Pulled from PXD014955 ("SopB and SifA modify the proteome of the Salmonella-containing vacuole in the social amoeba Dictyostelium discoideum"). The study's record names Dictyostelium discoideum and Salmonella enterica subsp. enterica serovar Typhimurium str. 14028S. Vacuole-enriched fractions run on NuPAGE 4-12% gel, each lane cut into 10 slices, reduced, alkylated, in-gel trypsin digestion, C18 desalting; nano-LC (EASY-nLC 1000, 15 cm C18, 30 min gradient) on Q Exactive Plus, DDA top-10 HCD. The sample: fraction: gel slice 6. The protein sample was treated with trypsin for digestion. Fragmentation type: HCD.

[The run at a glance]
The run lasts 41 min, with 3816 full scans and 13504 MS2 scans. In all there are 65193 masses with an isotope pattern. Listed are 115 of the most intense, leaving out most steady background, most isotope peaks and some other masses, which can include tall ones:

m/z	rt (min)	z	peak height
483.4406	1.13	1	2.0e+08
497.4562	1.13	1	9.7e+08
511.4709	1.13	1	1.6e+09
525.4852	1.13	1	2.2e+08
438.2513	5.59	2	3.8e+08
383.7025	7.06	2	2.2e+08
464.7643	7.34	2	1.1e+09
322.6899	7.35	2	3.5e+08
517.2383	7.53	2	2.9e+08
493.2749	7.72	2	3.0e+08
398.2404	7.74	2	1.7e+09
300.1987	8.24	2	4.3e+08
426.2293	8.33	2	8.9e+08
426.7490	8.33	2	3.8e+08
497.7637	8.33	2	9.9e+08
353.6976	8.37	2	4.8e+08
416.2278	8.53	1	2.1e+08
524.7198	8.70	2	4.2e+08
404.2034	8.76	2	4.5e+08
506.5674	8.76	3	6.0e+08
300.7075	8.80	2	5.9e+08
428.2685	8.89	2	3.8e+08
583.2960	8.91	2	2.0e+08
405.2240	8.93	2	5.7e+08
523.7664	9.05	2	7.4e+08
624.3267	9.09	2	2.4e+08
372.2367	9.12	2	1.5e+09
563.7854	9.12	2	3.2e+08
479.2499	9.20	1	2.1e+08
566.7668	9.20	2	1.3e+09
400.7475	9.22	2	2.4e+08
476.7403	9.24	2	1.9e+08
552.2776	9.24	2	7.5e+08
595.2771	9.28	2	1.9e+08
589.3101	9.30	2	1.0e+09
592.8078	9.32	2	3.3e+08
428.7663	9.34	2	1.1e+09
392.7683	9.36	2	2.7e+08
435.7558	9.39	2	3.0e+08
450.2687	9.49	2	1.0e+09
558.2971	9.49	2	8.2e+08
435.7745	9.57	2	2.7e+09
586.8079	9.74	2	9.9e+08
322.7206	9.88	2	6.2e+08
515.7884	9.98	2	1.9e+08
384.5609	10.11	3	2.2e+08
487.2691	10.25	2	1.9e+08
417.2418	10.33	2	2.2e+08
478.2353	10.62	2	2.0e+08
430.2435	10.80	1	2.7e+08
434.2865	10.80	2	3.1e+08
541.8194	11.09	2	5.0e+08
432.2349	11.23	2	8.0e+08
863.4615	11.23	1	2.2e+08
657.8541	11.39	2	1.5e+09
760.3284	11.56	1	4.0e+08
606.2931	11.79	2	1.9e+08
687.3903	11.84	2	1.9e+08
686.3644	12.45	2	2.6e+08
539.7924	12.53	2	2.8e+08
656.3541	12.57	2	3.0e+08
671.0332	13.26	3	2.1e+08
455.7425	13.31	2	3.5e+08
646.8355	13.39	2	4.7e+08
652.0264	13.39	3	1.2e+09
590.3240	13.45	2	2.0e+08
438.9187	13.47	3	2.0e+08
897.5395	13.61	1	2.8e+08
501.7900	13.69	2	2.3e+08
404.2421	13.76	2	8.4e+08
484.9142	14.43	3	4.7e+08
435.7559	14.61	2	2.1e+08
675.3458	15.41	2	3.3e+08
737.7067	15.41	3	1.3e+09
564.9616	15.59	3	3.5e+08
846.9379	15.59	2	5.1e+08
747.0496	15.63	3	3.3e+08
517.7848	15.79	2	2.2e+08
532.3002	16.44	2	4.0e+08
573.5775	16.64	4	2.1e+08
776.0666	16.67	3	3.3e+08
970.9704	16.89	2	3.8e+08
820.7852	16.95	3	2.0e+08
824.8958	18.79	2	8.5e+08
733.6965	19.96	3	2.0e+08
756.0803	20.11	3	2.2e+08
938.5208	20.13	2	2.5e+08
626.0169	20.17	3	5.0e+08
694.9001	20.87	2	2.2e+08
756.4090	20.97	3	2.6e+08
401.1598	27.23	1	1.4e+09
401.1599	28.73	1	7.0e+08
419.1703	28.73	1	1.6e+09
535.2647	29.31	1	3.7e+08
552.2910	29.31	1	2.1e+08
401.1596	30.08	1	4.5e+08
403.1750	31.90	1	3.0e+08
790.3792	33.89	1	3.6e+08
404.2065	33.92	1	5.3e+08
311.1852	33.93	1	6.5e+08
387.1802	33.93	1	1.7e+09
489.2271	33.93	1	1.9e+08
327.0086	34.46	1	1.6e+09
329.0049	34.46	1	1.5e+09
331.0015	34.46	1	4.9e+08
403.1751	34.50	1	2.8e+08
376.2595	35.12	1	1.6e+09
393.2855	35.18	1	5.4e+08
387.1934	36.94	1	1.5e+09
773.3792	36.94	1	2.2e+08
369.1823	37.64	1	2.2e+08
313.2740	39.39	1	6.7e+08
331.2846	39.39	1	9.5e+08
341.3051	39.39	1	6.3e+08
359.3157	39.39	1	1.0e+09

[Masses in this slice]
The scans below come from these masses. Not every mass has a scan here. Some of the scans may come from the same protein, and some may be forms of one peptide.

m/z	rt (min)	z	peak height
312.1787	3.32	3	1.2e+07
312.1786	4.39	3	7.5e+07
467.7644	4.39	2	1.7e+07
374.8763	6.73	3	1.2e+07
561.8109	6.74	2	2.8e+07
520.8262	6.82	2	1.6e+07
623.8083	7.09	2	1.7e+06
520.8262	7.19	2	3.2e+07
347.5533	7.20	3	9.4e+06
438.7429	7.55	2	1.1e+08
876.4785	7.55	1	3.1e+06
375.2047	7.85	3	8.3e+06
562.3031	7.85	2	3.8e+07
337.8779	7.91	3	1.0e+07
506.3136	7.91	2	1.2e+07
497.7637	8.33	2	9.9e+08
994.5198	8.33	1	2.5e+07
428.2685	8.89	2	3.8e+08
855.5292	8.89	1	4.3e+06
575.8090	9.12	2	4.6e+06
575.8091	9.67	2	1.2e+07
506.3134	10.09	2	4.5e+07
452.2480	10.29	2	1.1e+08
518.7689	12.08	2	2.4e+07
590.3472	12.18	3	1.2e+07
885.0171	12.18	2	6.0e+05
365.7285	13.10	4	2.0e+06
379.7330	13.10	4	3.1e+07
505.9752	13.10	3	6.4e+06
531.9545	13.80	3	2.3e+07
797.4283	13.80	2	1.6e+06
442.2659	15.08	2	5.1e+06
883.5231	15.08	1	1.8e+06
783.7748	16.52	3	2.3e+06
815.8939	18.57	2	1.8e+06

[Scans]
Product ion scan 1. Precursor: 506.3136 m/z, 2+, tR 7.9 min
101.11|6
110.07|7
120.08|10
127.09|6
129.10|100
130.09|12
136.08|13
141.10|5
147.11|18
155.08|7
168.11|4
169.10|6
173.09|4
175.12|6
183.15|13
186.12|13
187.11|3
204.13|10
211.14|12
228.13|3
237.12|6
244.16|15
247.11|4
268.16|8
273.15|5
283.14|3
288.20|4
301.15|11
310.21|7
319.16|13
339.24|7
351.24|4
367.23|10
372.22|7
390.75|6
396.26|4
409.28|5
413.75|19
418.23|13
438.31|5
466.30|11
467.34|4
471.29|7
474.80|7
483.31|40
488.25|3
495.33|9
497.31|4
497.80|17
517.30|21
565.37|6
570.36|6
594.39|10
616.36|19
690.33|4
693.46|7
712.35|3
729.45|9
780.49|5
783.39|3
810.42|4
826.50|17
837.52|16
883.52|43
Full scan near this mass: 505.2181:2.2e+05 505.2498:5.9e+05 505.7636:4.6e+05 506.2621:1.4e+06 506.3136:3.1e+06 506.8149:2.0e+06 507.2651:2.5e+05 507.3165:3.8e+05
Hits:
1. KGPLVVVS[+27.9949]GK | good
From: Large ribosomal subunit protein uL4 (rpl4, Q54Z69)
Assigned peaks: 101.11 is a1, 127.09 is internal GP-CO, 129.10 is y1-H2O, 130.09 is y1-NH3, 147.11 is y1, 155.08 is internal GP, 168.11 is b2-H2O, 169.10 is b2-NH3, 183.15 is internal PL-CO, 186.12 is b2, 187.11 is y2-NH3, 204.13 is y2, 211.14 is internal PL, 268.16 is internal GPL, 301.15 is y3-H2O, 310.21 is internal PLV, 319.16 is y3, 367.23 is internal GPLV, 396.26 is b4, 409.28 is internal PLVV, 413.75 is y8++, 418.23 is y4, 495.33 is b5, 497.31 is prec-H2O++, 497.80 is prec-NH3++, 517.30 is y5, 594.39 is b6, 616.36 is y6, 693.46 is b7, 729.45 is y7, 826.50 is y8, 883.52 is y9

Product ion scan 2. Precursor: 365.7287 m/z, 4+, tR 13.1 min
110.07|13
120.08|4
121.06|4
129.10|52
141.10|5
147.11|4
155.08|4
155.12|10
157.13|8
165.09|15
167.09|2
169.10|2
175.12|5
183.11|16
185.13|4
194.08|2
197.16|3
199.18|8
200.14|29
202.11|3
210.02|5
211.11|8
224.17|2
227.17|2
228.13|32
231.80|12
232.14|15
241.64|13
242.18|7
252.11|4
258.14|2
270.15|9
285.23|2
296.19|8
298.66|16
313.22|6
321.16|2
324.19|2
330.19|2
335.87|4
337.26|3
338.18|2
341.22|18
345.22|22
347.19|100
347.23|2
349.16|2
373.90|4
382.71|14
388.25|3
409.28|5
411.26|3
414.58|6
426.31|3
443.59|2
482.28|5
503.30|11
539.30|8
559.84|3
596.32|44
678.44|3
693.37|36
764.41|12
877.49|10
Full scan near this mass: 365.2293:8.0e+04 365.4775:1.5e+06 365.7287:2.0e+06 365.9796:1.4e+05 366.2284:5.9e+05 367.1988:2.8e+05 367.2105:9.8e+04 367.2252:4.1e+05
Hits:
1. LNLLKLAPGGHLGR as its M+1 isotope | firm
From: Large ribosomal subunit protein uL4 (rpl4, Q54Z69)
Assigned peaks: 110.07 is imm. H, 141.10 is internal AP-CO, 155.08 is internal PG, 157.13 is internal LA-CO, 169.10 is internal AP, 175.12 is y1, 185.13 is internal LA, 199.18 is internal LL-CO, 200.14 is a2, 211.11 is b2-NH3, 227.17 is internal LL, 228.13 is b2, 231.80 is y7+++, 232.14 is y2, 241.64 is y4++, 242.18 is internal LK, 252.11 is internal GGH, 270.15 is y5++, 298.66 is y6++, 313.22 is a3, 324.19 is b3-NH3, 335.87 is y10+++, 341.22 is b3, 345.22 is y3, 347.19 is y7++, 349.16 is internal PGGH, 382.71 is y8++, 411.26 is y12+++, 426.31 is internal LKLA, 482.28 is y4, 503.30 is y10++, 539.30 is y5, 559.84 is y11++, 596.32 is y6, 678.44 is b6-NH3, 693.37 is y7, 764.41 is y8, 877.49 is y9

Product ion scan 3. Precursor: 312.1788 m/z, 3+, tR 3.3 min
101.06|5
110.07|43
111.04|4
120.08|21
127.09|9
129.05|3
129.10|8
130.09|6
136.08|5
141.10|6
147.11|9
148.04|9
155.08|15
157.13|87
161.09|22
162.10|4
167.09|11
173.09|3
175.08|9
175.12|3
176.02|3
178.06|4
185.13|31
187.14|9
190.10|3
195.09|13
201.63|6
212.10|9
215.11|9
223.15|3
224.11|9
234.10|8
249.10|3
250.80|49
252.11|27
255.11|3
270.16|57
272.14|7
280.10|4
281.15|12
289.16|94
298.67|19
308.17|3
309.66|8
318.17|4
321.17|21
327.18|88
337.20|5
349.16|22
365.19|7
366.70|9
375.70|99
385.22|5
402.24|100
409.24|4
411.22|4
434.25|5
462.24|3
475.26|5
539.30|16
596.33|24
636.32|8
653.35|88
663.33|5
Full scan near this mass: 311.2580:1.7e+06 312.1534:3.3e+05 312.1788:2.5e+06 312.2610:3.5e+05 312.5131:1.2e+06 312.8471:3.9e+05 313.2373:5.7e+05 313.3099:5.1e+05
Hits: no peptide assigned

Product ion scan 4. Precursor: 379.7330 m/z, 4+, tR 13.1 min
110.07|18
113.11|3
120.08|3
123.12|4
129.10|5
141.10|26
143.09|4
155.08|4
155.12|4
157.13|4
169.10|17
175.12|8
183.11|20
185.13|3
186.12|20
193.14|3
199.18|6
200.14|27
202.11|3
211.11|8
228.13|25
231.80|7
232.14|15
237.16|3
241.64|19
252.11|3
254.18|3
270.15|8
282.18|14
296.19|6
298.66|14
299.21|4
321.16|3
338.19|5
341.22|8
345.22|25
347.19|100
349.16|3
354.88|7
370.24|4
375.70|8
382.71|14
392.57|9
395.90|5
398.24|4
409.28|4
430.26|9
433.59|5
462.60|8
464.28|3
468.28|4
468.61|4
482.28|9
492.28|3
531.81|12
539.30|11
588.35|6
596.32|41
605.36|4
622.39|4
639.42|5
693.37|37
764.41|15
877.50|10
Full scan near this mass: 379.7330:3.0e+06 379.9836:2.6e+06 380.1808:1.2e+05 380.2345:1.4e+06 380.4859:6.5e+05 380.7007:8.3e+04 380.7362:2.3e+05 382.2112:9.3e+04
Hits:
1. LNLLK[+57.0215]LAPGGHLGR | good
From: Large ribosomal subunit protein uL4 (rpl4, Q54Z69)
Assigned peaks: 110.07 is imm. H, 141.10 is internal AP-CO, 155.08 is internal PG, 157.13 is internal LA-CO, 169.10 is internal AP, 175.12 is y1, 185.13 is internal LA, 200.14 is a2, 211.11 is b2-NH3, 228.13 is b2, 231.80 is y7+++, 232.14 is y2, 241.64 is y4++, 252.11 is internal GGH, 270.15 is y5++, 282.18 is internal LAP, 298.66 is y6++, 299.21 is internal LK[+57.0215], 341.22 is b3, 345.22 is y3, 347.19 is y7++, 349.16 is internal PGGH, 354.88 is y10+++, 370.24 is internal K[+57.0215]LA, 382.71 is y8++, 392.57 is y11+++, 430.26 is y12+++, 468.28 is y13+++, 468.61 is y13+++ isotope, 482.28 is y4, 531.81 is y10++, 539.30 is y5, 588.35 is y11++, 596.32 is y6, 622.39 is b5-NH3, 639.42 is b5, 693.37 is y7, 764.41 is y8, 877.50 is y9

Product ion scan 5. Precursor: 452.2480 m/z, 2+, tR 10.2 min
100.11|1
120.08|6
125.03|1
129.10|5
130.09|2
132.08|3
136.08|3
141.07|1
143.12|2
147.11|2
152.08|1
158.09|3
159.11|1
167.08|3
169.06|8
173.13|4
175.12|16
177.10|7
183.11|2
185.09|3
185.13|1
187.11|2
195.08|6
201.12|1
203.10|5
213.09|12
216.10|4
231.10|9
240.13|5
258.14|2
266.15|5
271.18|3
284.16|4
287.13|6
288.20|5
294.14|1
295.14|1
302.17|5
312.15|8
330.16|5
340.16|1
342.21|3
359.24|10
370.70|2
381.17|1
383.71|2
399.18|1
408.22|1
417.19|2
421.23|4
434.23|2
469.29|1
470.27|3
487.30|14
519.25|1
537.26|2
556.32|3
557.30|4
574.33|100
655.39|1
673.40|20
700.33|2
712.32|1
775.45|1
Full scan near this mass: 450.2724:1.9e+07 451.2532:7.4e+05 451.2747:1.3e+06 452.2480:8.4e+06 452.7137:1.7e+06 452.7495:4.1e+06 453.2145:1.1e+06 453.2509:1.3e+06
Hits:
1. [+27.9949]-TTVSQALR | fair
From: Large ribosomal subunit protein uL4 (rpl4, Q54Z69), if the peptide is right
Assigned peaks: 158.09 is y1-NH3, 159.11 is internal VS-CO, 173.13 is internal TV-CO, 175.12 is y1, 183.11 is internal TV-H2O, 185.13 is internal AL, 187.11 is internal VS, 201.12 is internal TV, 203.10 is a2, 213.09 is b2-H2O, 216.10 is internal SQ, 231.10 is b2, 271.18 is y2-NH3, 287.13 is internal SQA, 288.20 is y2, 302.17 is a3, 312.15 is b3-H2O, 330.16 is b3, 342.21 is y3-NH3, 359.24 is y3, 399.18 is b4-H2O, 417.19 is b4, 469.29 is y4-H2O, 470.27 is y4-NH3, 487.30 is y4, 556.32 is y5-H2O, 557.30 is y5-NH3, 574.33 is y5, 655.39 is y6-H2O, 673.40 is y6

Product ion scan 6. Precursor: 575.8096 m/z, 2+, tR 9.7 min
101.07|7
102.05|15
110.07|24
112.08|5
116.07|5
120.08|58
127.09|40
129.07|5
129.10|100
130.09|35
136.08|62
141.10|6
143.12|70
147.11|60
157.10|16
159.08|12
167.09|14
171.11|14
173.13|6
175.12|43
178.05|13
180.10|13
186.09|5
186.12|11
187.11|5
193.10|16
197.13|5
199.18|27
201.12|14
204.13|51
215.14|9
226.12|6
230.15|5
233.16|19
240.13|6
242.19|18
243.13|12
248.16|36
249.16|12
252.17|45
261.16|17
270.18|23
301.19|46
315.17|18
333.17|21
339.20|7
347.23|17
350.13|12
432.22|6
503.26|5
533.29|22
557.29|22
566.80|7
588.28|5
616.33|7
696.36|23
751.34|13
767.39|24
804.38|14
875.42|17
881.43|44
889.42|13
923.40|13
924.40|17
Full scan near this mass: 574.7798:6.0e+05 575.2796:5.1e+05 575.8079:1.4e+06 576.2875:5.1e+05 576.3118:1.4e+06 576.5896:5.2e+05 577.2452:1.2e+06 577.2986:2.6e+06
Hits:
1. [+27.9949]-KINAYADVTK | good
From: Large ribosomal subunit protein uL4 (rpl4, Q54Z69)
Assigned peaks: 129.10 is a1, 130.09 is y1-NH3, 136.08 is imm. Y, 147.11 is y1, 157.10 is b1, 173.13 is internal VT-CO, 186.09 is internal NA, 201.12 is internal VT, 230.15 is y2-H2O, 242.19 is a2, 248.16 is y2, 252.17 is b2-H2O, 270.18 is b2, 347.23 is y3, 350.13 is internal YAD, 432.22 is y8-H2O++, 533.29 is y5, 566.80 is prec-H2O++, 696.36 is y6, 767.39 is y7, 804.38 is b7, 881.43 is y8

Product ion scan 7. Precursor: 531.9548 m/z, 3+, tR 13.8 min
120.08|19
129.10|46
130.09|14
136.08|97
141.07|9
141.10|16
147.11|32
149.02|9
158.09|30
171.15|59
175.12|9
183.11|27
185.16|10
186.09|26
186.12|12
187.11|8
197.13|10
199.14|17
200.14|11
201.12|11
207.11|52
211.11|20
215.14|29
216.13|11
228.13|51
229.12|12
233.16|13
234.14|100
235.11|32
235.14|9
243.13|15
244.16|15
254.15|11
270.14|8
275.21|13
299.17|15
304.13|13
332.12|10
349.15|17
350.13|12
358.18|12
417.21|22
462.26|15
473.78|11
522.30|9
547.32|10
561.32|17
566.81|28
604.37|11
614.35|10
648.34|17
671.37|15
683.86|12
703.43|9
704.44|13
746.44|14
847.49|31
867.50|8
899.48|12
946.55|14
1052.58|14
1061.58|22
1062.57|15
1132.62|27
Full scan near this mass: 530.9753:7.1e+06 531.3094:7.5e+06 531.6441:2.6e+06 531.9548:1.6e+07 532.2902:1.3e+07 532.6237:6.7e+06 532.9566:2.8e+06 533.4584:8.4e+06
Hits:
1. INAYADVTK[+57.0215]VIDSK | good
From: Large ribosomal subunit protein uL4 (rpl4, Q54Z69)
Assigned peaks: 129.10 is y1-H2O, 130.09 is y1-NH3, 136.08 is imm. Y, 147.11 is y1, 158.09 is internal NA-CO, 183.11 is internal VT-H2O, 186.09 is internal NA, 200.14 is a2, 201.12 is internal VT, 207.11 is internal AY-CO, 211.11 is b2-NH3, 216.13 is y2-H2O, 228.13 is b2, 229.12 is internal ID, 234.14 is y2, 235.11 is internal AY, 299.17 is b3, 349.15 is internal NAY, 462.26 is y4, 473.78 is y8++, 561.32 is y5, 648.34 is y11++, 683.86 is y12++, 746.44 is y6, 847.49 is y7, 946.55 is y8, 1061.58 is y9

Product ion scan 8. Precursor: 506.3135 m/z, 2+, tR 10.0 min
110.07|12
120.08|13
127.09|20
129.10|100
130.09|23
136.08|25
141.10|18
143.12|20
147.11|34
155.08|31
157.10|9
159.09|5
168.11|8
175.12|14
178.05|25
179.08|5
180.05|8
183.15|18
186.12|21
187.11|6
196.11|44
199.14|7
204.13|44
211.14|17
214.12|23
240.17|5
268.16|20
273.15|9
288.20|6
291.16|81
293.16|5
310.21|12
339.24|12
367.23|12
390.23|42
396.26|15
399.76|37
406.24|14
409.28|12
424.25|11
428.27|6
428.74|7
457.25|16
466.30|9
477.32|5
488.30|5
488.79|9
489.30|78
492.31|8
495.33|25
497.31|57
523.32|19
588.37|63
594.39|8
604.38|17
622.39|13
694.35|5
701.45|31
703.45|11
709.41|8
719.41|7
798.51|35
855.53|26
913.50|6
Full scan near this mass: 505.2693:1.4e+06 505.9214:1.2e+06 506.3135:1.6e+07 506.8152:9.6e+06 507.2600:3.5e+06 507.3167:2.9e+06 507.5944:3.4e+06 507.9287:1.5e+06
Hits:
1. [+27.9949]-KGPLVVVSGK | good
From: Large ribosomal subunit protein uL4 (rpl4, Q54Z69)
Assigned peaks: 127.09 is internal GP-CO, 129.10 is a1, 130.09 is y1-NH3, 147.11 is y1, 155.08 is internal GP, 157.10 is b1, 183.15 is internal PL-CO, 186.12 is a2, 187.11 is y2-NH3, 196.11 is b2-H2O, 199.14 is internal VV, 204.13 is y2, 211.14 is internal PL, 214.12 is b2, 268.16 is internal GPL, 273.15 is y3-H2O, 291.16 is y3, 293.16 is b3-H2O, 310.21 is internal PLV, 367.23 is internal GPLV, 390.23 is y4, 396.26 is a4, 399.76 is y8++, 406.24 is b4-H2O, 409.28 is internal PLVV, 424.25 is b4, 428.27 is y9++, 489.30 is y5, 495.33 is a5, 497.31 is prec-H2O++, 523.32 is b5, 588.37 is y6, 594.39 is a6, 604.38 is b6-H2O, 622.39 is b6, 701.45 is y7, 703.45 is b7-H2O, 798.51 is y8, 855.53 is y9

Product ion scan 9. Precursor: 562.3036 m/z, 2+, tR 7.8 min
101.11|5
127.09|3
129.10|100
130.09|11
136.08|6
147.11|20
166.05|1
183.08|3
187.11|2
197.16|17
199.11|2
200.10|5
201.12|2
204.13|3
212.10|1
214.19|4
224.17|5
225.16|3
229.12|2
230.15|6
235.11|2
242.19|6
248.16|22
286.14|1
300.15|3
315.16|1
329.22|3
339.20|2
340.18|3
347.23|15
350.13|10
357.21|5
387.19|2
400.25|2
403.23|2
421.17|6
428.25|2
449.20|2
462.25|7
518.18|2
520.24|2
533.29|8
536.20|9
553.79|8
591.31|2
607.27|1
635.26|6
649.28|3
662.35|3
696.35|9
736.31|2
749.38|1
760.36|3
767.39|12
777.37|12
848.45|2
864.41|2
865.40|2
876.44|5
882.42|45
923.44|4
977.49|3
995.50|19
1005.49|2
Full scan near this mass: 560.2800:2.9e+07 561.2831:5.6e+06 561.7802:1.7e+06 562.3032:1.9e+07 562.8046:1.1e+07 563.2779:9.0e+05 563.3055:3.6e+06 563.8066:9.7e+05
Compared with scan 6, the neutral mass is about 27.01 Da lighter. Recurring here: scan 6's y1, y2, y3, y5, y6 and y7. Shifted by that mass: scan 6's b7 to 777.37.
Hits:
1. KIN[+0.9840]AYADVTK | firm
From: Large ribosomal subunit protein uL4 (rpl4, Q54Z69)
Assigned peaks: 101.11 is a1, 129.10 is y1-H2O, 130.09 is y1-NH3, 136.08 is imm. Y, 147.11 is y1, 201.12 is internal VT, 214.19 is a2, 224.17 is b2-H2O, 225.16 is b2-NH3, 229.12 is internal IN[+0.9840], 230.15 is y2-H2O, 235.11 is internal AY, 242.19 is b2, 248.16 is y2, 286.14 is internal ADV, 300.15 is internal IN[+0.9840]A, 329.22 is a3, 339.20 is b3-H2O, 340.18 is b3-NH3, 347.23 is y3, 350.13 is internal N[+0.9840]AY, 357.21 is b3, 387.19 is internal ADVT, 400.25 is a4, 428.25 is b4, 449.20 is internal YADV, 462.25 is y4, 533.29 is y5, 553.79 is prec-NH3++, 591.31 is b5, 662.35 is b6, 696.35 is y6, 749.38 is y7-H2O, 767.39 is y7, 777.37 is b7, 864.41 is y8-H2O, 865.40 is y8-NH3, 876.44 is b8, 882.42 is y8, 977.49 is b9, 995.50 is y9

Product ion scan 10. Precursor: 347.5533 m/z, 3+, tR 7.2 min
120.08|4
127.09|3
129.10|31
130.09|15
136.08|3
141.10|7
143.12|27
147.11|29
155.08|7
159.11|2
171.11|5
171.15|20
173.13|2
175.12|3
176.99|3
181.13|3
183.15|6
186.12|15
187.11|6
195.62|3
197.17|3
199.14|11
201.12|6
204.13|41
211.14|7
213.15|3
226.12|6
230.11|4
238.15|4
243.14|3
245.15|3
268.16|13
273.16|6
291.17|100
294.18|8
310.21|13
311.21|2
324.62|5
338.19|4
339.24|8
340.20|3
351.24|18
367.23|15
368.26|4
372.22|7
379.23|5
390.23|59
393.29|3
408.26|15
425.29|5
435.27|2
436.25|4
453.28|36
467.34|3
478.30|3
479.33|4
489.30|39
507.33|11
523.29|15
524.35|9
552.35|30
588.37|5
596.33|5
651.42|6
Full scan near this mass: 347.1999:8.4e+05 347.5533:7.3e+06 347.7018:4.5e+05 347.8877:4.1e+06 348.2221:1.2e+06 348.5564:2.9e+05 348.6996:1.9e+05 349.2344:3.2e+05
Relative to scan 8, this peptide measures about 29.03 Da heavier. Recurring here: scan 8's y1, y2, y3, y4, y5 and y6. Shifted by that mass: scan 8's b1 to 186.12, b2 to 243.14, b4 to 453.28, b5 to 552.35, b6 to 651.42.
Hits:
1. [+57.0215]-KGPLVVVSGK | fair
2. K[+57.0215]GPLVVVSGK | speculative
These differ only in where the modification sits.
From: Large ribosomal subunit protein uL4 (rpl4, Q54Z69)
Assigned peaks (top candidate): 127.09 is internal GP-CO, 129.10 is y1-H2O, 130.09 is y1-NH3, 147.11 is y1, 155.08 is internal GP, 171.15 is internal VV-CO, 183.15 is internal PL-CO, 186.12 is b1, 187.11 is y2-NH3, 195.62 is y4++, 199.14 is internal VV, 204.13 is y2, 211.14 is internal PL, 226.12 is b2-NH3, 243.14 is b2, 245.15 is y5++, 268.16 is b5-NH3++, 273.16 is y3-H2O, 291.17 is y3, 310.21 is internal PLV, 340.20 is b3, 367.23 is b7-NH3++, 372.22 is y4-H2O, 390.23 is y4, 425.29 is a4, 435.27 is b4-H2O, 436.25 is b4-NH3, 453.28 is b4, 489.30 is y5, 524.35 is a5, 552.35 is b5, 588.37 is y6, 651.42 is b6

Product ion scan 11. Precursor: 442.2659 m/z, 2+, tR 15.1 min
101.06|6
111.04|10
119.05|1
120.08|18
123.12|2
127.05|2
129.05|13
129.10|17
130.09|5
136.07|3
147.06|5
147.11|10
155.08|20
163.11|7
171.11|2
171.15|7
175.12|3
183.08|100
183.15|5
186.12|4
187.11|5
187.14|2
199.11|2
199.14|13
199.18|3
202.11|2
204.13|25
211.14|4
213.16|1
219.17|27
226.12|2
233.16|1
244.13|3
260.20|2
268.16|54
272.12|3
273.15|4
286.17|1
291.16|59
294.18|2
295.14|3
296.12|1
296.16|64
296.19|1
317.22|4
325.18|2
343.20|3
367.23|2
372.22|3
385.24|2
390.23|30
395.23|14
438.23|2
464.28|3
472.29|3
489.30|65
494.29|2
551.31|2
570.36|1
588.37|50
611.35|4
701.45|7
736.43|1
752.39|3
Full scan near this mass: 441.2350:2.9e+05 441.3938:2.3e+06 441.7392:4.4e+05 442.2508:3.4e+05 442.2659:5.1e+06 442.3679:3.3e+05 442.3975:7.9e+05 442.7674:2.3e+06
Against scan 8, the neutral mass is about 128.10 Da lighter. Recurring here: scan 8's y1, y2, y3, y4, y5, y6 and y7. Shifted by that mass: scan 8's b4 to 296.16 (b3 here), b5 to 395.23 (b4 here), b6 to 494.29 (b5 here).
Hits:
1. [+27.9949]-GPLVVVSGK | good
From: Large ribosomal subunit protein uL4 (rpl4, Q54Z69)
Assigned peaks: 129.10 is y1-H2O, 130.09 is y1-NH3, 147.11 is y1, 155.08 is a2, 171.15 is internal VV-CO, 183.08 is b2, 183.15 is internal PL-CO, 186.12 is y2-H2O, 187.11 is y2-NH3, 199.14 is internal VV, 204.13 is y2, 211.14 is internal PL, 213.16 is internal LV, 226.12 is internal VSG-H2O, 244.13 is internal VSG, 268.16 is a3, 273.15 is y3-H2O, 286.17 is y6-NH3++, 291.16 is y3, 296.16 is b3, 343.20 is internal VVSG, 367.23 is a4, 372.22 is y4-H2O, 385.24 is internal VVVS, 390.23 is y4, 395.23 is b4, 489.30 is y5, 494.29 is b5, 570.36 is y6-H2O, 588.37 is y6, 701.45 is y7

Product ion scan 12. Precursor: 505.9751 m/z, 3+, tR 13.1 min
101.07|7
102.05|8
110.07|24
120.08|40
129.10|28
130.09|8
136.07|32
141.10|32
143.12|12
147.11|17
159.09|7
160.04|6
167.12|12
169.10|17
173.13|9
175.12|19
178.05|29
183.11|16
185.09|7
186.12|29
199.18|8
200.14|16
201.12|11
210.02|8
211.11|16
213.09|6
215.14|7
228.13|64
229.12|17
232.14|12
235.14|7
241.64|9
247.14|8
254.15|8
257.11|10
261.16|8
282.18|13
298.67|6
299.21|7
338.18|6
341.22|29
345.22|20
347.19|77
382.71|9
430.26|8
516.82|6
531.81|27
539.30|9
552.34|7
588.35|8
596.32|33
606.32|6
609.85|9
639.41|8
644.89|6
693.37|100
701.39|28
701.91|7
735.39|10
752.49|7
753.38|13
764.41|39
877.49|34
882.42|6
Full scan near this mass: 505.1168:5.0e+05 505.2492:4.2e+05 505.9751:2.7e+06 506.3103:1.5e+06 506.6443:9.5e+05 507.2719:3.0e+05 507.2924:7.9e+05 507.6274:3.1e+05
Same neutral mass as scan 4, at another charge and at about the same time. The peaks in common include that scan's y7, y7++, y8, y8++, y9, y10++, y11++ and y12+++.
Hits:
1. LNLLK[+57.0215]LAPGGHLGR | good
From: Large ribosomal subunit protein uL4 (rpl4, Q54Z69)
Assigned peaks: 110.07 is imm. H, 141.10 is internal AP-CO, 169.10 is internal AP, 175.12 is y1, 200.14 is a2, 211.11 is b2-NH3, 228.13 is b2, 232.14 is y2, 241.64 is y4++, 282.18 is internal LAP, 298.67 is y6++, 299.21 is internal LK[+57.0215], 341.22 is b3, 345.22 is y3, 347.19 is y7++, 382.71 is y8++, 430.26 is y12+++, 531.81 is y10++, 539.30 is y5, 588.35 is y11++, 596.32 is y6, 639.41 is b5, 644.89 is y12++, 693.37 is y7, 701.91 is y13++, 752.49 is b6, 764.41 is y8, 877.49 is y9

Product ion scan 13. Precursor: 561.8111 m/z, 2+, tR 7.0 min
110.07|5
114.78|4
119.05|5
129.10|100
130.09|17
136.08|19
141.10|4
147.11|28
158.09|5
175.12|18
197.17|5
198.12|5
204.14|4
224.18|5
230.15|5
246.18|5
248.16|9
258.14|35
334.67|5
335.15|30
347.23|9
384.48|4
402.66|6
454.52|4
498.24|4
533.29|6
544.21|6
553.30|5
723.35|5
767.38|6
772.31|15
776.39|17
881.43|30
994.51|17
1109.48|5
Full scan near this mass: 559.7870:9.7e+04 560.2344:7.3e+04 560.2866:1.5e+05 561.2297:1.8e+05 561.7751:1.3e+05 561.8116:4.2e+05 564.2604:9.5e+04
Compared with scan 9, the neutral mass is about 0.98 Da lighter. Recurring here: scan 9's y1, y2, y3, y5 and y7. Moved by the same mass: that scan's b7 to 776.39, y8 to 881.43, y9 to 994.51.
Hits:
1. KINAYADVTK | firm
From: Large ribosomal subunit protein uL4 (rpl4, Q54Z69)
Assigned peaks: 129.10 is y1-H2O, 130.09 is y1-NH3, 136.08 is imm. Y, 147.11 is y1, 224.18 is b2-H2O, 230.15 is y2-H2O, 248.16 is y2, 258.14 is y5-H2O++, 347.23 is y3, 533.29 is y5, 553.30 is prec-NH3++, 767.38 is y7, 776.39 is b7, 881.43 is y8, 994.51 is y9

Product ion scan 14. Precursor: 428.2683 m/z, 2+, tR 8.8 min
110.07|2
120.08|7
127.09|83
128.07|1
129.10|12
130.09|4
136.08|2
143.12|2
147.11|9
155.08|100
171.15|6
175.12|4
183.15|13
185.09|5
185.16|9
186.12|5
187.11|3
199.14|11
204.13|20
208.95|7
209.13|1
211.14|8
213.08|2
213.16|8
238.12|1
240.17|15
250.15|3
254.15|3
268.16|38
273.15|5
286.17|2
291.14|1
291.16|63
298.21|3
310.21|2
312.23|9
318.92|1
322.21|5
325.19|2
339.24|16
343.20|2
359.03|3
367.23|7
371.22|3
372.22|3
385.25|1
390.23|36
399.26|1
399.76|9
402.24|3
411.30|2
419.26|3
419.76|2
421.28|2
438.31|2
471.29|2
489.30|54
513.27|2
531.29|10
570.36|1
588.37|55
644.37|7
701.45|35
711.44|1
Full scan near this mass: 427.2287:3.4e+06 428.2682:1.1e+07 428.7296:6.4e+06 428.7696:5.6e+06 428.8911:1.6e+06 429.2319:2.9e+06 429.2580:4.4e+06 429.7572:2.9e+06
Relative to scan 11, the neutral mass is about 28.00 Da lighter. Recurring here: that scan's y1, y2, y3, y4, y5, y6 and y7. Moved by the same mass: that scan's b2 to 155.08, b3 to 268.16, b4 to 367.23.
Hits:
1. GPLVVVSGK | firm
From: Large ribosomal subunit protein uL4 (rpl4, Q54Z69)
Assigned peaks: 127.09 is a2, 129.10 is y1-H2O, 130.09 is y1-NH3, 147.11 is y1, 155.08 is b2, 171.15 is internal VV-CO, 183.15 is internal PL-CO, 185.16 is internal LV-CO, 186.12 is y2-H2O, 187.11 is y2-NH3, 199.14 is internal VV, 204.13 is y2, 211.14 is internal PL, 213.16 is internal LV, 240.17 is a3, 250.15 is b3-H2O, 268.16 is b3, 273.15 is y3-H2O, 286.17 is y6-NH3++, 291.16 is y3, 298.21 is internal VVV, 310.21 is internal PLV, 312.23 is internal LVV, 339.24 is a4, 343.20 is internal VVSG, 367.23 is b4, 372.22 is y4-H2O, 390.23 is y4, 399.76 is y8++, 411.30 is internal LVVV, 419.26 is prec-H2O++, 419.76 is prec-NH3++, 471.29 is y5-H2O, 489.30 is y5, 570.36 is y6-H2O, 588.37 is y6, 701.45 is y7

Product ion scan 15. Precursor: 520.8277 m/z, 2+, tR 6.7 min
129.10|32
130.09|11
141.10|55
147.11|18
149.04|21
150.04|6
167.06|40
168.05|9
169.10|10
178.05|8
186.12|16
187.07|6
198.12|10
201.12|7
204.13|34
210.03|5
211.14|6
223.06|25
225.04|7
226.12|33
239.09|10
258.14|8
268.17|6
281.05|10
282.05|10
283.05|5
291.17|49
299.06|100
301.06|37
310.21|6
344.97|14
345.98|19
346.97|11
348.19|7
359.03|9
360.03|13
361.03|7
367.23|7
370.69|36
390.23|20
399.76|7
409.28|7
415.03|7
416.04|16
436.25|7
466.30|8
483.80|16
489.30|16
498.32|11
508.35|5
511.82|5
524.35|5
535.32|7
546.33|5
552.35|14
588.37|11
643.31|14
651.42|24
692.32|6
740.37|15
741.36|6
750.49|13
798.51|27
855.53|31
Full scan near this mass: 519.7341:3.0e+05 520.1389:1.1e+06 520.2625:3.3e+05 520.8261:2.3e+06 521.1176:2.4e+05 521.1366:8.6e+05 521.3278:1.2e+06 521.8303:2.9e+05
Compared with scan 1, the neutral mass is about 29.03 Da heavier. The peaks in common include that scan's y1 and y2. Shifted by that mass: scan 1's y8 to 855.53 (y9 here).
Hits:
1. [+57.0215]-KGPLVVVSGK | fair
2. K[+57.0215]GPLVVVSGK | speculative
These differ only in where the modification sits.
From: Large ribosomal subunit protein uL4 (rpl4, Q54Z69)
Assigned peaks (top candidate): 129.10 is y1-H2O, 130.09 is y1-NH3, 147.11 is y1, 186.12 is b1, 204.13 is y2, 226.12 is b2-NH3, 268.17 is b5-NH3++, 291.17 is y3, 310.21 is internal PLV, 367.23 is b7-NH3++, 390.23 is y4, 399.76 is y8++, 409.28 is internal PLVV, 436.25 is b4-NH3, 489.30 is y5, 508.35 is internal PLVVV, 511.82 is prec-H2O++, 524.35 is a5, 535.32 is b5-NH3, 552.35 is b5, 588.37 is y6, 651.42 is b6, 750.49 is b7, 798.51 is y8, 855.53 is y9

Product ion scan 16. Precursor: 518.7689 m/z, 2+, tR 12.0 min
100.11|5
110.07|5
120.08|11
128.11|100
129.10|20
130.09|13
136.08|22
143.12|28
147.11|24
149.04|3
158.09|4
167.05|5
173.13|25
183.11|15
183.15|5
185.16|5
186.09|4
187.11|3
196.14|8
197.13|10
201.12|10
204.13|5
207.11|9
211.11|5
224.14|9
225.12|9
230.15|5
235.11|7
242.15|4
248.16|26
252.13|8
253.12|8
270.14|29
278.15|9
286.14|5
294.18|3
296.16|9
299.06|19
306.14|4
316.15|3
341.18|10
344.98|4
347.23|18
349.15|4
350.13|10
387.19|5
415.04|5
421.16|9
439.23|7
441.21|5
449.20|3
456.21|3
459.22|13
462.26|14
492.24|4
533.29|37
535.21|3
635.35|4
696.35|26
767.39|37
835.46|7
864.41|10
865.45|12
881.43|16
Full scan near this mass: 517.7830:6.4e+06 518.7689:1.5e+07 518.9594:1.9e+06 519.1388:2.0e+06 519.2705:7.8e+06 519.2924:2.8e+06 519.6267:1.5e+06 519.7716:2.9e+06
Compared with scan 13, the neutral mass is about 86.08 Da lighter. The peaks in common include scan 13's y1, y2, y3, y5, y7 and y8.
Hits:
1. [+42.0106]-INAYADVTK | fair
From: Large ribosomal subunit protein uL4 (rpl4, Q54Z69), if the peptide is right
Assigned peaks: 128.11 is a1, 129.10 is y1-H2O, 130.09 is y1-NH3, 136.08 is imm. Y, 147.11 is y1, 158.09 is internal NA-CO, 173.13 is internal VT-CO, 183.11 is internal VT-H2O, 186.09 is internal NA, 201.12 is internal VT, 207.11 is internal AY-CO, 230.15 is y2-H2O, 235.11 is internal AY, 242.15 is a2, 248.16 is y2, 252.13 is b2-H2O, 253.12 is b2-NH3, 270.14 is b2, 286.14 is internal ADV, 306.14 is internal AYA, 316.15 is internal DVT, 341.18 is b3, 347.23 is y3, 349.15 is internal NAY, 350.13 is internal YAD, 387.19 is internal ADVT, 449.20 is internal YADV, 462.26 is y4, 533.29 is y5, 696.35 is y6, 767.39 is y7, 881.43 is y8

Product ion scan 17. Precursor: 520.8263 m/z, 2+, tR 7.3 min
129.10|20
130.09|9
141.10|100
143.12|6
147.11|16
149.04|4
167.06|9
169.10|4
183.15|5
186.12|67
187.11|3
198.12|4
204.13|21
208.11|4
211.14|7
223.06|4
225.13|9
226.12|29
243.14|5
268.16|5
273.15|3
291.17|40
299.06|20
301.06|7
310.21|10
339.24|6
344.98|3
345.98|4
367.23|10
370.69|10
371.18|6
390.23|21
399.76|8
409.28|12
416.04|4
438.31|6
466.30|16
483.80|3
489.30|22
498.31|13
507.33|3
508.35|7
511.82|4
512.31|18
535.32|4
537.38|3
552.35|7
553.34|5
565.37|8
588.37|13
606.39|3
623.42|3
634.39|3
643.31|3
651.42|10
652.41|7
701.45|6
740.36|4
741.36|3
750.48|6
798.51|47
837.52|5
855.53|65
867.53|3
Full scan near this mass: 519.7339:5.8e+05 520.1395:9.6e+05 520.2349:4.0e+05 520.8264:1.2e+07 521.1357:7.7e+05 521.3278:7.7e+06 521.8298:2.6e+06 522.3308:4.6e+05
Relative to scan 1, this peptide measures about 29.03 Da heavier. The peaks in common include that scan's y1 and y2. Moved by the same mass: that scan's y8 to 855.53 (y9 here).
Hits:
1. [+57.0215]-KGPLVVVSGK | fair
2. K[+57.0215]GPLVVVSGK | speculative
These differ only in where the modification sits.
From: Large ribosomal subunit protein uL4 (rpl4, Q54Z69)
Assigned peaks (top candidate): 129.10 is y1-H2O, 130.09 is y1-NH3, 147.11 is y1, 183.15 is internal PL-CO, 186.12 is b1, 187.11 is y2-NH3, 204.13 is y2, 211.14 is internal PL, 225.13 is b2-H2O, 226.12 is b2-NH3, 243.14 is b2, 268.16 is b5-NH3++, 273.15 is y3-H2O, 291.17 is y3, 310.21 is internal PLV, 367.23 is b7-NH3++, 390.23 is y4, 399.76 is y8++, 409.28 is internal PLVV, 489.30 is y5, 508.35 is internal PLVVV, 511.82 is prec-H2O++, 512.31 is prec-NH3++, 535.32 is b5-NH3, 552.35 is b5, 588.37 is y6, 623.42 is a6, 634.39 is b6-NH3, 651.42 is b6, 701.45 is y7, 750.48 is b7, 798.51 is y8, 837.52 is b8, 855.53 is y9

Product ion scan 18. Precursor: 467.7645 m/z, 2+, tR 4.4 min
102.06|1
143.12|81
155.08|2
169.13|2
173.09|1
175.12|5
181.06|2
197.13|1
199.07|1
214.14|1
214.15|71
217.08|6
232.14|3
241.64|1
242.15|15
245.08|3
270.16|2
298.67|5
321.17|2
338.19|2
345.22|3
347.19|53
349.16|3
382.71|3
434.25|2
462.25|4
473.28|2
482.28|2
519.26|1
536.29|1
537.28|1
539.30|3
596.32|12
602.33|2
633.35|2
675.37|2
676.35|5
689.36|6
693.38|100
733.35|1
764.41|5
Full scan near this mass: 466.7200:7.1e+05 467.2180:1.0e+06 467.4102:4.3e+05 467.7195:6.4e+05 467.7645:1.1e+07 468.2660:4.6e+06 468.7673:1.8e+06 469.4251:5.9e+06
Against scan 4, this peptide measures about 581.39 Da lighter. Recurring here: scan 4's y5, y5++, y6, y6++, y7, y7++, y8 and y8++.
Hits:
1. [+57.0215]-LAPGGHLGR | good
From: Large ribosomal subunit protein uL4 (rpl4, Q54Z69)
Assigned peaks: 143.12 is a1, 155.08 is internal PG, 175.12 is y1, 214.15 is a2, 232.14 is y2, 241.64 is y4++, 242.15 is b2, 270.16 is y5++, 298.67 is y6++, 345.22 is y3, 347.19 is y7++, 349.16 is internal PGGH, 382.71 is y8++, 462.25 is internal PGGHL, 482.28 is y4, 519.26 is internal PGGHLG, 539.30 is y5, 596.32 is y6, 676.35 is y7-NH3, 693.38 is y7, 764.41 is y8

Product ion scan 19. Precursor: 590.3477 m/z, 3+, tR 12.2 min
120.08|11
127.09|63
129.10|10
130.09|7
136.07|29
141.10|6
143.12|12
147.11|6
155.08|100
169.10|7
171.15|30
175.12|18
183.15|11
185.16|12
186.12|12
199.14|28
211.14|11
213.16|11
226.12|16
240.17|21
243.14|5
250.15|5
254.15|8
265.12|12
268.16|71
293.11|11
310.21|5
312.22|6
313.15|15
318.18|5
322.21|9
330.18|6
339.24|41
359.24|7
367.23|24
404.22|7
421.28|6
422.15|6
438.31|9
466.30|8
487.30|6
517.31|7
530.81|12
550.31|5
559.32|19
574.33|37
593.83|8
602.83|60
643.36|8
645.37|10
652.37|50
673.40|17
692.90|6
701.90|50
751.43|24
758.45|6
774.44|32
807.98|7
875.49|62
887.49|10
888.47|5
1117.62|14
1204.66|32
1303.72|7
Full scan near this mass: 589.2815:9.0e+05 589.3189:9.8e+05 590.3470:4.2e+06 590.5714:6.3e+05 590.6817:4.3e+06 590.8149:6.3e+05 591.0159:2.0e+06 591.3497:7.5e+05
Compared with scan 14, the neutral mass is about 913.50 Da heavier. The peaks in common include that scan's b2, b3 and b4. Shifted by that mass: that scan's y2 to 1117.62 (y10 here), y3 to 1204.66 (y11 here), y4 to 1303.72 (y12 here).
Hits:
1. GPLVVVSGK[+57.0215]TTVSQALR | good
From: Large ribosomal subunit protein uL4 (rpl4, Q54Z69)
Assigned peaks: 127.09 is a2, 155.08 is b2, 171.15 is internal VV-CO, 175.12 is y1, 183.15 is internal PL-CO, 185.16 is internal LV-CO, 199.14 is internal VV, 211.14 is internal PL, 213.16 is internal LV, 240.17 is a3, 243.14 is internal GK[+57.0215], 250.15 is b3-H2O, 268.16 is b3, 312.22 is internal LVV, 330.18 is internal SGK[+57.0215], 339.24 is a4, 359.24 is y3, 367.23 is b4, 438.31 is a5, 466.30 is b5, 487.30 is y4, 530.81 is y9++, 550.31 is y10-H2O++, 559.32 is y10++, 574.33 is y5, 593.83 is y11-H2O++, 602.83 is y11++, 643.36 is y12-H2O++, 652.37 is y12++, 673.40 is y6, 692.90 is y13-H2O++, 701.90 is y13++, 751.43 is y14++, 774.44 is y7, 807.98 is y15++, 875.49 is y8, 1117.62 is y10, 1204.66 is y11, 1303.72 is y12

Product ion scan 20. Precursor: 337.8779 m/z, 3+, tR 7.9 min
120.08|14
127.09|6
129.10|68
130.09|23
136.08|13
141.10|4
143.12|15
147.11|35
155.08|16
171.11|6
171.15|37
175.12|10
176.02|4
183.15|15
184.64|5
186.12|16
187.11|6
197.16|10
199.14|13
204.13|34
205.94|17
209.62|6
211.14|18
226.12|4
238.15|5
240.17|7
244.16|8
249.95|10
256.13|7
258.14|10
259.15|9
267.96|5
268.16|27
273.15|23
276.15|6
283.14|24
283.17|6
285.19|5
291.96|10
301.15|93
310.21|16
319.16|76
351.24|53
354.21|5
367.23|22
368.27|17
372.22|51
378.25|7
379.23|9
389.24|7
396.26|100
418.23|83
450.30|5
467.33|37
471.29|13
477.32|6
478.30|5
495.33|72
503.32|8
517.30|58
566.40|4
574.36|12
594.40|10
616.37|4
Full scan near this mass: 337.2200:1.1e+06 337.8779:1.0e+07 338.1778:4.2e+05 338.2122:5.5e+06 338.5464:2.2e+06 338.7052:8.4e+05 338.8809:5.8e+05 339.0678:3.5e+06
The same neutral mass as scan 1, at another charge and at about the same time. Recurring here: scan 1's b5, b6, y1, y2, y3, y4, y5 and y6.
Hits:
1. KGPLVVVS[+27.9949]GK | good
From: Large ribosomal subunit protein uL4 (rpl4, Q54Z69)
Assigned peaks: 127.09 is internal GP-CO, 129.10 is y1-H2O, 130.09 is y1-NH3, 147.11 is y1, 155.08 is internal GP, 171.15 is internal VV-CO, 183.15 is internal PL-CO, 186.12 is b2, 187.11 is y2-NH3, 199.14 is internal VV, 204.13 is y2, 209.62 is y4++, 211.14 is internal PL, 259.15 is y5++, 268.16 is internal GPL, 283.17 is b3, 301.15 is y3-H2O, 310.21 is internal PLV, 319.16 is y3, 367.23 is internal GPLV, 368.27 is a4, 378.25 is b4-H2O, 379.23 is b4-NH3, 396.26 is b4, 418.23 is y4, 467.33 is a5, 477.32 is b5-H2O, 478.30 is b5-NH3, 495.33 is b5, 517.30 is y5, 566.40 is a6, 594.40 is b6, 616.37 is y6

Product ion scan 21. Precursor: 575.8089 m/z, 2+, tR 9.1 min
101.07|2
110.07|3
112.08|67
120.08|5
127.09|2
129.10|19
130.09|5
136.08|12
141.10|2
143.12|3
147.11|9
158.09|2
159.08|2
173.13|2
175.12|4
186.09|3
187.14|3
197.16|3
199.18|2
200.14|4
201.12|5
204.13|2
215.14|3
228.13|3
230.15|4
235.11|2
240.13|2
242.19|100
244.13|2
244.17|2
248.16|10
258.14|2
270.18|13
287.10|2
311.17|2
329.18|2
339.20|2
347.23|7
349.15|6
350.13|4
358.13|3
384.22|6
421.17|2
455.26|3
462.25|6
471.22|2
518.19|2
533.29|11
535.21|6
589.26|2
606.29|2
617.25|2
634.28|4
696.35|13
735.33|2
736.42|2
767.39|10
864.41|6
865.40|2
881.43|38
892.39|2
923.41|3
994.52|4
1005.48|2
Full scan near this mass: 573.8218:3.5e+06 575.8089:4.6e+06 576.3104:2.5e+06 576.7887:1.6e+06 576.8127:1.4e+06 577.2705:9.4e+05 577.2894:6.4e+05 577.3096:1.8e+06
Same precursor as scan 6. A modification may sit on another residue here, which would move the fragments between the two sites. Shared peaks include scan 6's b2, y1, y2, y3, y5, y6, y7 and y8.
Hits:
1. K[+27.9949]INAYADVTK | good
From: Large ribosomal subunit protein uL4 (rpl4, Q54Z69)
Assigned peaks: 129.10 is a1, 130.09 is y1-NH3, 136.08 is imm. Y, 147.11 is y1, 158.09 is internal NA-CO, 173.13 is internal VT-CO, 186.09 is internal NA, 200.14 is internal IN-CO, 201.12 is internal VT, 228.13 is internal IN, 230.15 is y2-H2O, 235.11 is internal AY, 242.19 is a2, 248.16 is y2, 258.14 is y5-H2O++, 270.18 is b2, 347.23 is y3, 349.15 is internal NAY, 350.13 is internal YAD, 384.22 is b3, 421.17 is internal AYAD, 455.26 is b4, 462.25 is y4, 533.29 is y5, 696.35 is y6, 767.39 is y7, 864.41 is y8-NH3, 881.43 is y8, 994.52 is y9

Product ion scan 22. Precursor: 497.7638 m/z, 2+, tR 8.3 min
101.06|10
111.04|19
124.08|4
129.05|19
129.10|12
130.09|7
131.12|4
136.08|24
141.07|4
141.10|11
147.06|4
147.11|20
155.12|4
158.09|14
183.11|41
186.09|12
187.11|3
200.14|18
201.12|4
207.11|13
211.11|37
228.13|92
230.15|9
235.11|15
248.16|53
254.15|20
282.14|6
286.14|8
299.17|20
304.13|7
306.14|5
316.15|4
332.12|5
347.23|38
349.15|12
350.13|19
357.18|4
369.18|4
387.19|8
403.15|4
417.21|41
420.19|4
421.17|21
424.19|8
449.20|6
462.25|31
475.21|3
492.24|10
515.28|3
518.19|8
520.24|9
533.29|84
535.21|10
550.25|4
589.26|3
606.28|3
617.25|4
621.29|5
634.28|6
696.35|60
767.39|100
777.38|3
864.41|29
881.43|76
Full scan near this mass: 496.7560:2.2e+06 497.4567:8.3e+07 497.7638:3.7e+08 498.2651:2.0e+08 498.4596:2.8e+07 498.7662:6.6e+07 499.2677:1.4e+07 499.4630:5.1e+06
Compared with scan 13, the neutral mass is about 128.09 Da lighter. Shared peaks include scan 13's y1, y2, y3, y5, y7 and y8.
Hits:
1. INAYADVTK | firm
From: Large ribosomal subunit protein uL4 (rpl4, Q54Z69)
Assigned peaks: 129.10 is y1-H2O, 130.09 is y1-NH3, 136.08 is imm. Y, 147.11 is y1, 158.09 is internal NA-CO, 183.11 is internal VT-H2O, 186.09 is internal NA, 200.14 is a2, 201.12 is internal VT, 207.11 is internal AY-CO, 211.11 is b2-NH3, 228.13 is b2, 230.15 is y2-H2O, 235.11 is internal AY, 248.16 is y2, 282.14 is b3-NH3, 286.14 is internal ADV, 299.17 is b3, 306.14 is internal AYA, 316.15 is internal DVT, 347.23 is y3, 349.15 is internal NAY, 350.13 is internal YAD, 387.19 is internal ADVT, 420.19 is internal NAYA, 449.20 is internal YADV, 462.25 is y4, 515.28 is y5-H2O, 533.29 is y5, 696.35 is y6, 767.39 is y7, 864.41 is y8-NH3, 881.43 is y8

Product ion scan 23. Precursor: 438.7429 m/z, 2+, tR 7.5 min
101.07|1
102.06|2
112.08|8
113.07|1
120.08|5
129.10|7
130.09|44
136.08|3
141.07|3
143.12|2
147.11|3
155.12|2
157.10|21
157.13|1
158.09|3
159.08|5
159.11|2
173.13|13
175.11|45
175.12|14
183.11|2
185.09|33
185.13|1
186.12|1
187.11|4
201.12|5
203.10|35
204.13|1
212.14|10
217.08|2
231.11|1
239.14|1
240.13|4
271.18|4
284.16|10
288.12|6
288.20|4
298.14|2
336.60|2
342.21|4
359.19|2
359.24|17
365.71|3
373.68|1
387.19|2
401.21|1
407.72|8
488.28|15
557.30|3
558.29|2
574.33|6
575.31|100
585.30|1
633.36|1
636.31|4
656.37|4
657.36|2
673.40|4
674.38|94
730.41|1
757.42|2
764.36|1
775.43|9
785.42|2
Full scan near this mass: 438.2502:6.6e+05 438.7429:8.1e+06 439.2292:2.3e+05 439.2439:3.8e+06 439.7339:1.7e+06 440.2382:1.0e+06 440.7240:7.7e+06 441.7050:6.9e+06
Hits:
1. TTVSQ[+0.9840]ALR | firm
From: Large ribosomal subunit protein uL4 (rpl4, Q54Z69)
Assigned peaks: 157.13 is internal AL-CO, 158.09 is y1-NH3, 159.11 is internal VS-CO, 173.13 is internal TV-CO, 175.11 is a2, 175.12 is y1, 183.11 is internal TV-H2O, 185.09 is b2-H2O, 185.13 is internal AL, 187.11 is internal VS, 201.12 is internal TV, 203.10 is b2, 217.08 is internal SQ[+0.9840], 271.18 is y2-NH3, 284.16 is b3-H2O, 288.12 is internal SQ[+0.9840]A, 288.20 is y2, 342.21 is y3-NH3, 359.24 is y3, 387.19 is internal VSQ[+0.9840]A, 488.28 is y4, 557.30 is y5-H2O, 558.29 is y5-NH3, 575.31 is y5, 656.37 is y6-H2O, 657.36 is y6-NH3, 674.38 is y6, 757.42 is y7-H2O, 775.43 is y7

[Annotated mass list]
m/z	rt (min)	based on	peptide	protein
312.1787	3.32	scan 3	no label	-
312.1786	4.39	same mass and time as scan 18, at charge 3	[+57.0215]-LAPGGHLGR	rpl4
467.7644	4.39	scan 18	[+57.0215]-LAPGGHLGR	rpl4
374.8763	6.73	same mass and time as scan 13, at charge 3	KINAYADVTK	rpl4
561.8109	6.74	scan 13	KINAYADVTK	rpl4
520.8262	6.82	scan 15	[+57.0215]-KGPLVVVSGK (site uncertain)	rpl4
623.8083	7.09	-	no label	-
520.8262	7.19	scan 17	[+57.0215]-KGPLVVVSGK (site uncertain)	rpl4
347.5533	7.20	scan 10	[+57.0215]-KGPLVVVSGK (site uncertain)	rpl4
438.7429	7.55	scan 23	TTVSQ[+0.9840]ALR	rpl4
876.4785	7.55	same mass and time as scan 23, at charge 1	TTVSQ[+0.9840]ALR	rpl4
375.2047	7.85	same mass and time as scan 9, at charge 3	KIN[+0.9840]AYADVTK	rpl4
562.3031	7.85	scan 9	KIN[+0.9840]AYADVTK	rpl4
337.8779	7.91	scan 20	KGPLVVVS[+27.9949]GK	rpl4
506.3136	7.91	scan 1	KGPLVVVS[+27.9949]GK	rpl4
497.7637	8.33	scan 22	INAYADVTK	rpl4
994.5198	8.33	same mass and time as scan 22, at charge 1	INAYADVTK	rpl4
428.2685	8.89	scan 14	GPLVVVSGK	rpl4
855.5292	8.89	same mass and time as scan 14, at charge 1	GPLVVVSGK	rpl4
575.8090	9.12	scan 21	K[+27.9949]INAYADVTK	rpl4
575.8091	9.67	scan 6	[+27.9949]-KINAYADVTK	rpl4
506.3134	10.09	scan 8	[+27.9949]-KGPLVVVSGK	rpl4
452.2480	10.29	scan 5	[+27.9949]-TTVSQALR (uncertain)	rpl4, if the peptide is right
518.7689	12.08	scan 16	[+42.0106]-INAYADVTK (uncertain)	rpl4, if the peptide is right
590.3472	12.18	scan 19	GPLVVVSGK[+57.0215]TTVSQALR	rpl4
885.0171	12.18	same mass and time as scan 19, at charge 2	GPLVVVSGK[+57.0215]TTVSQALR	rpl4
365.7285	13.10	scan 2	LNLLKLAPGGHLGR as its M+1 isotope	rpl4
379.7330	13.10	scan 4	LNLLK[+57.0215]LAPGGHLGR	rpl4
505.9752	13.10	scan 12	LNLLK[+57.0215]LAPGGHLGR	rpl4
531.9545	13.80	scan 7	INAYADVTK[+57.0215]VIDSK	rpl4
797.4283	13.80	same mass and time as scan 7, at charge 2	INAYADVTK[+57.0215]VIDSK	rpl4
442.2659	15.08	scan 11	[+27.9949]-GPLVVVSGK	rpl4
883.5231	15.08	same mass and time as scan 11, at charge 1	[+27.9949]-GPLVVVSGK	rpl4
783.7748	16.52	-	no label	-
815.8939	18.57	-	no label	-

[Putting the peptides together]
- Scans 1, 2, 4, 6, 7, 8, 9, 10, 11, 12, 13, 14, 15, 17, 18, 19, 20, 21, 22 and 23: 9 peptides of Large ribosomal subunit protein uL4 (rpl4, Q54Z69). These scans cover residues 172-186, 204-221 and 234-247 of its 369 residues. Scans 5 and 16 may belong here too.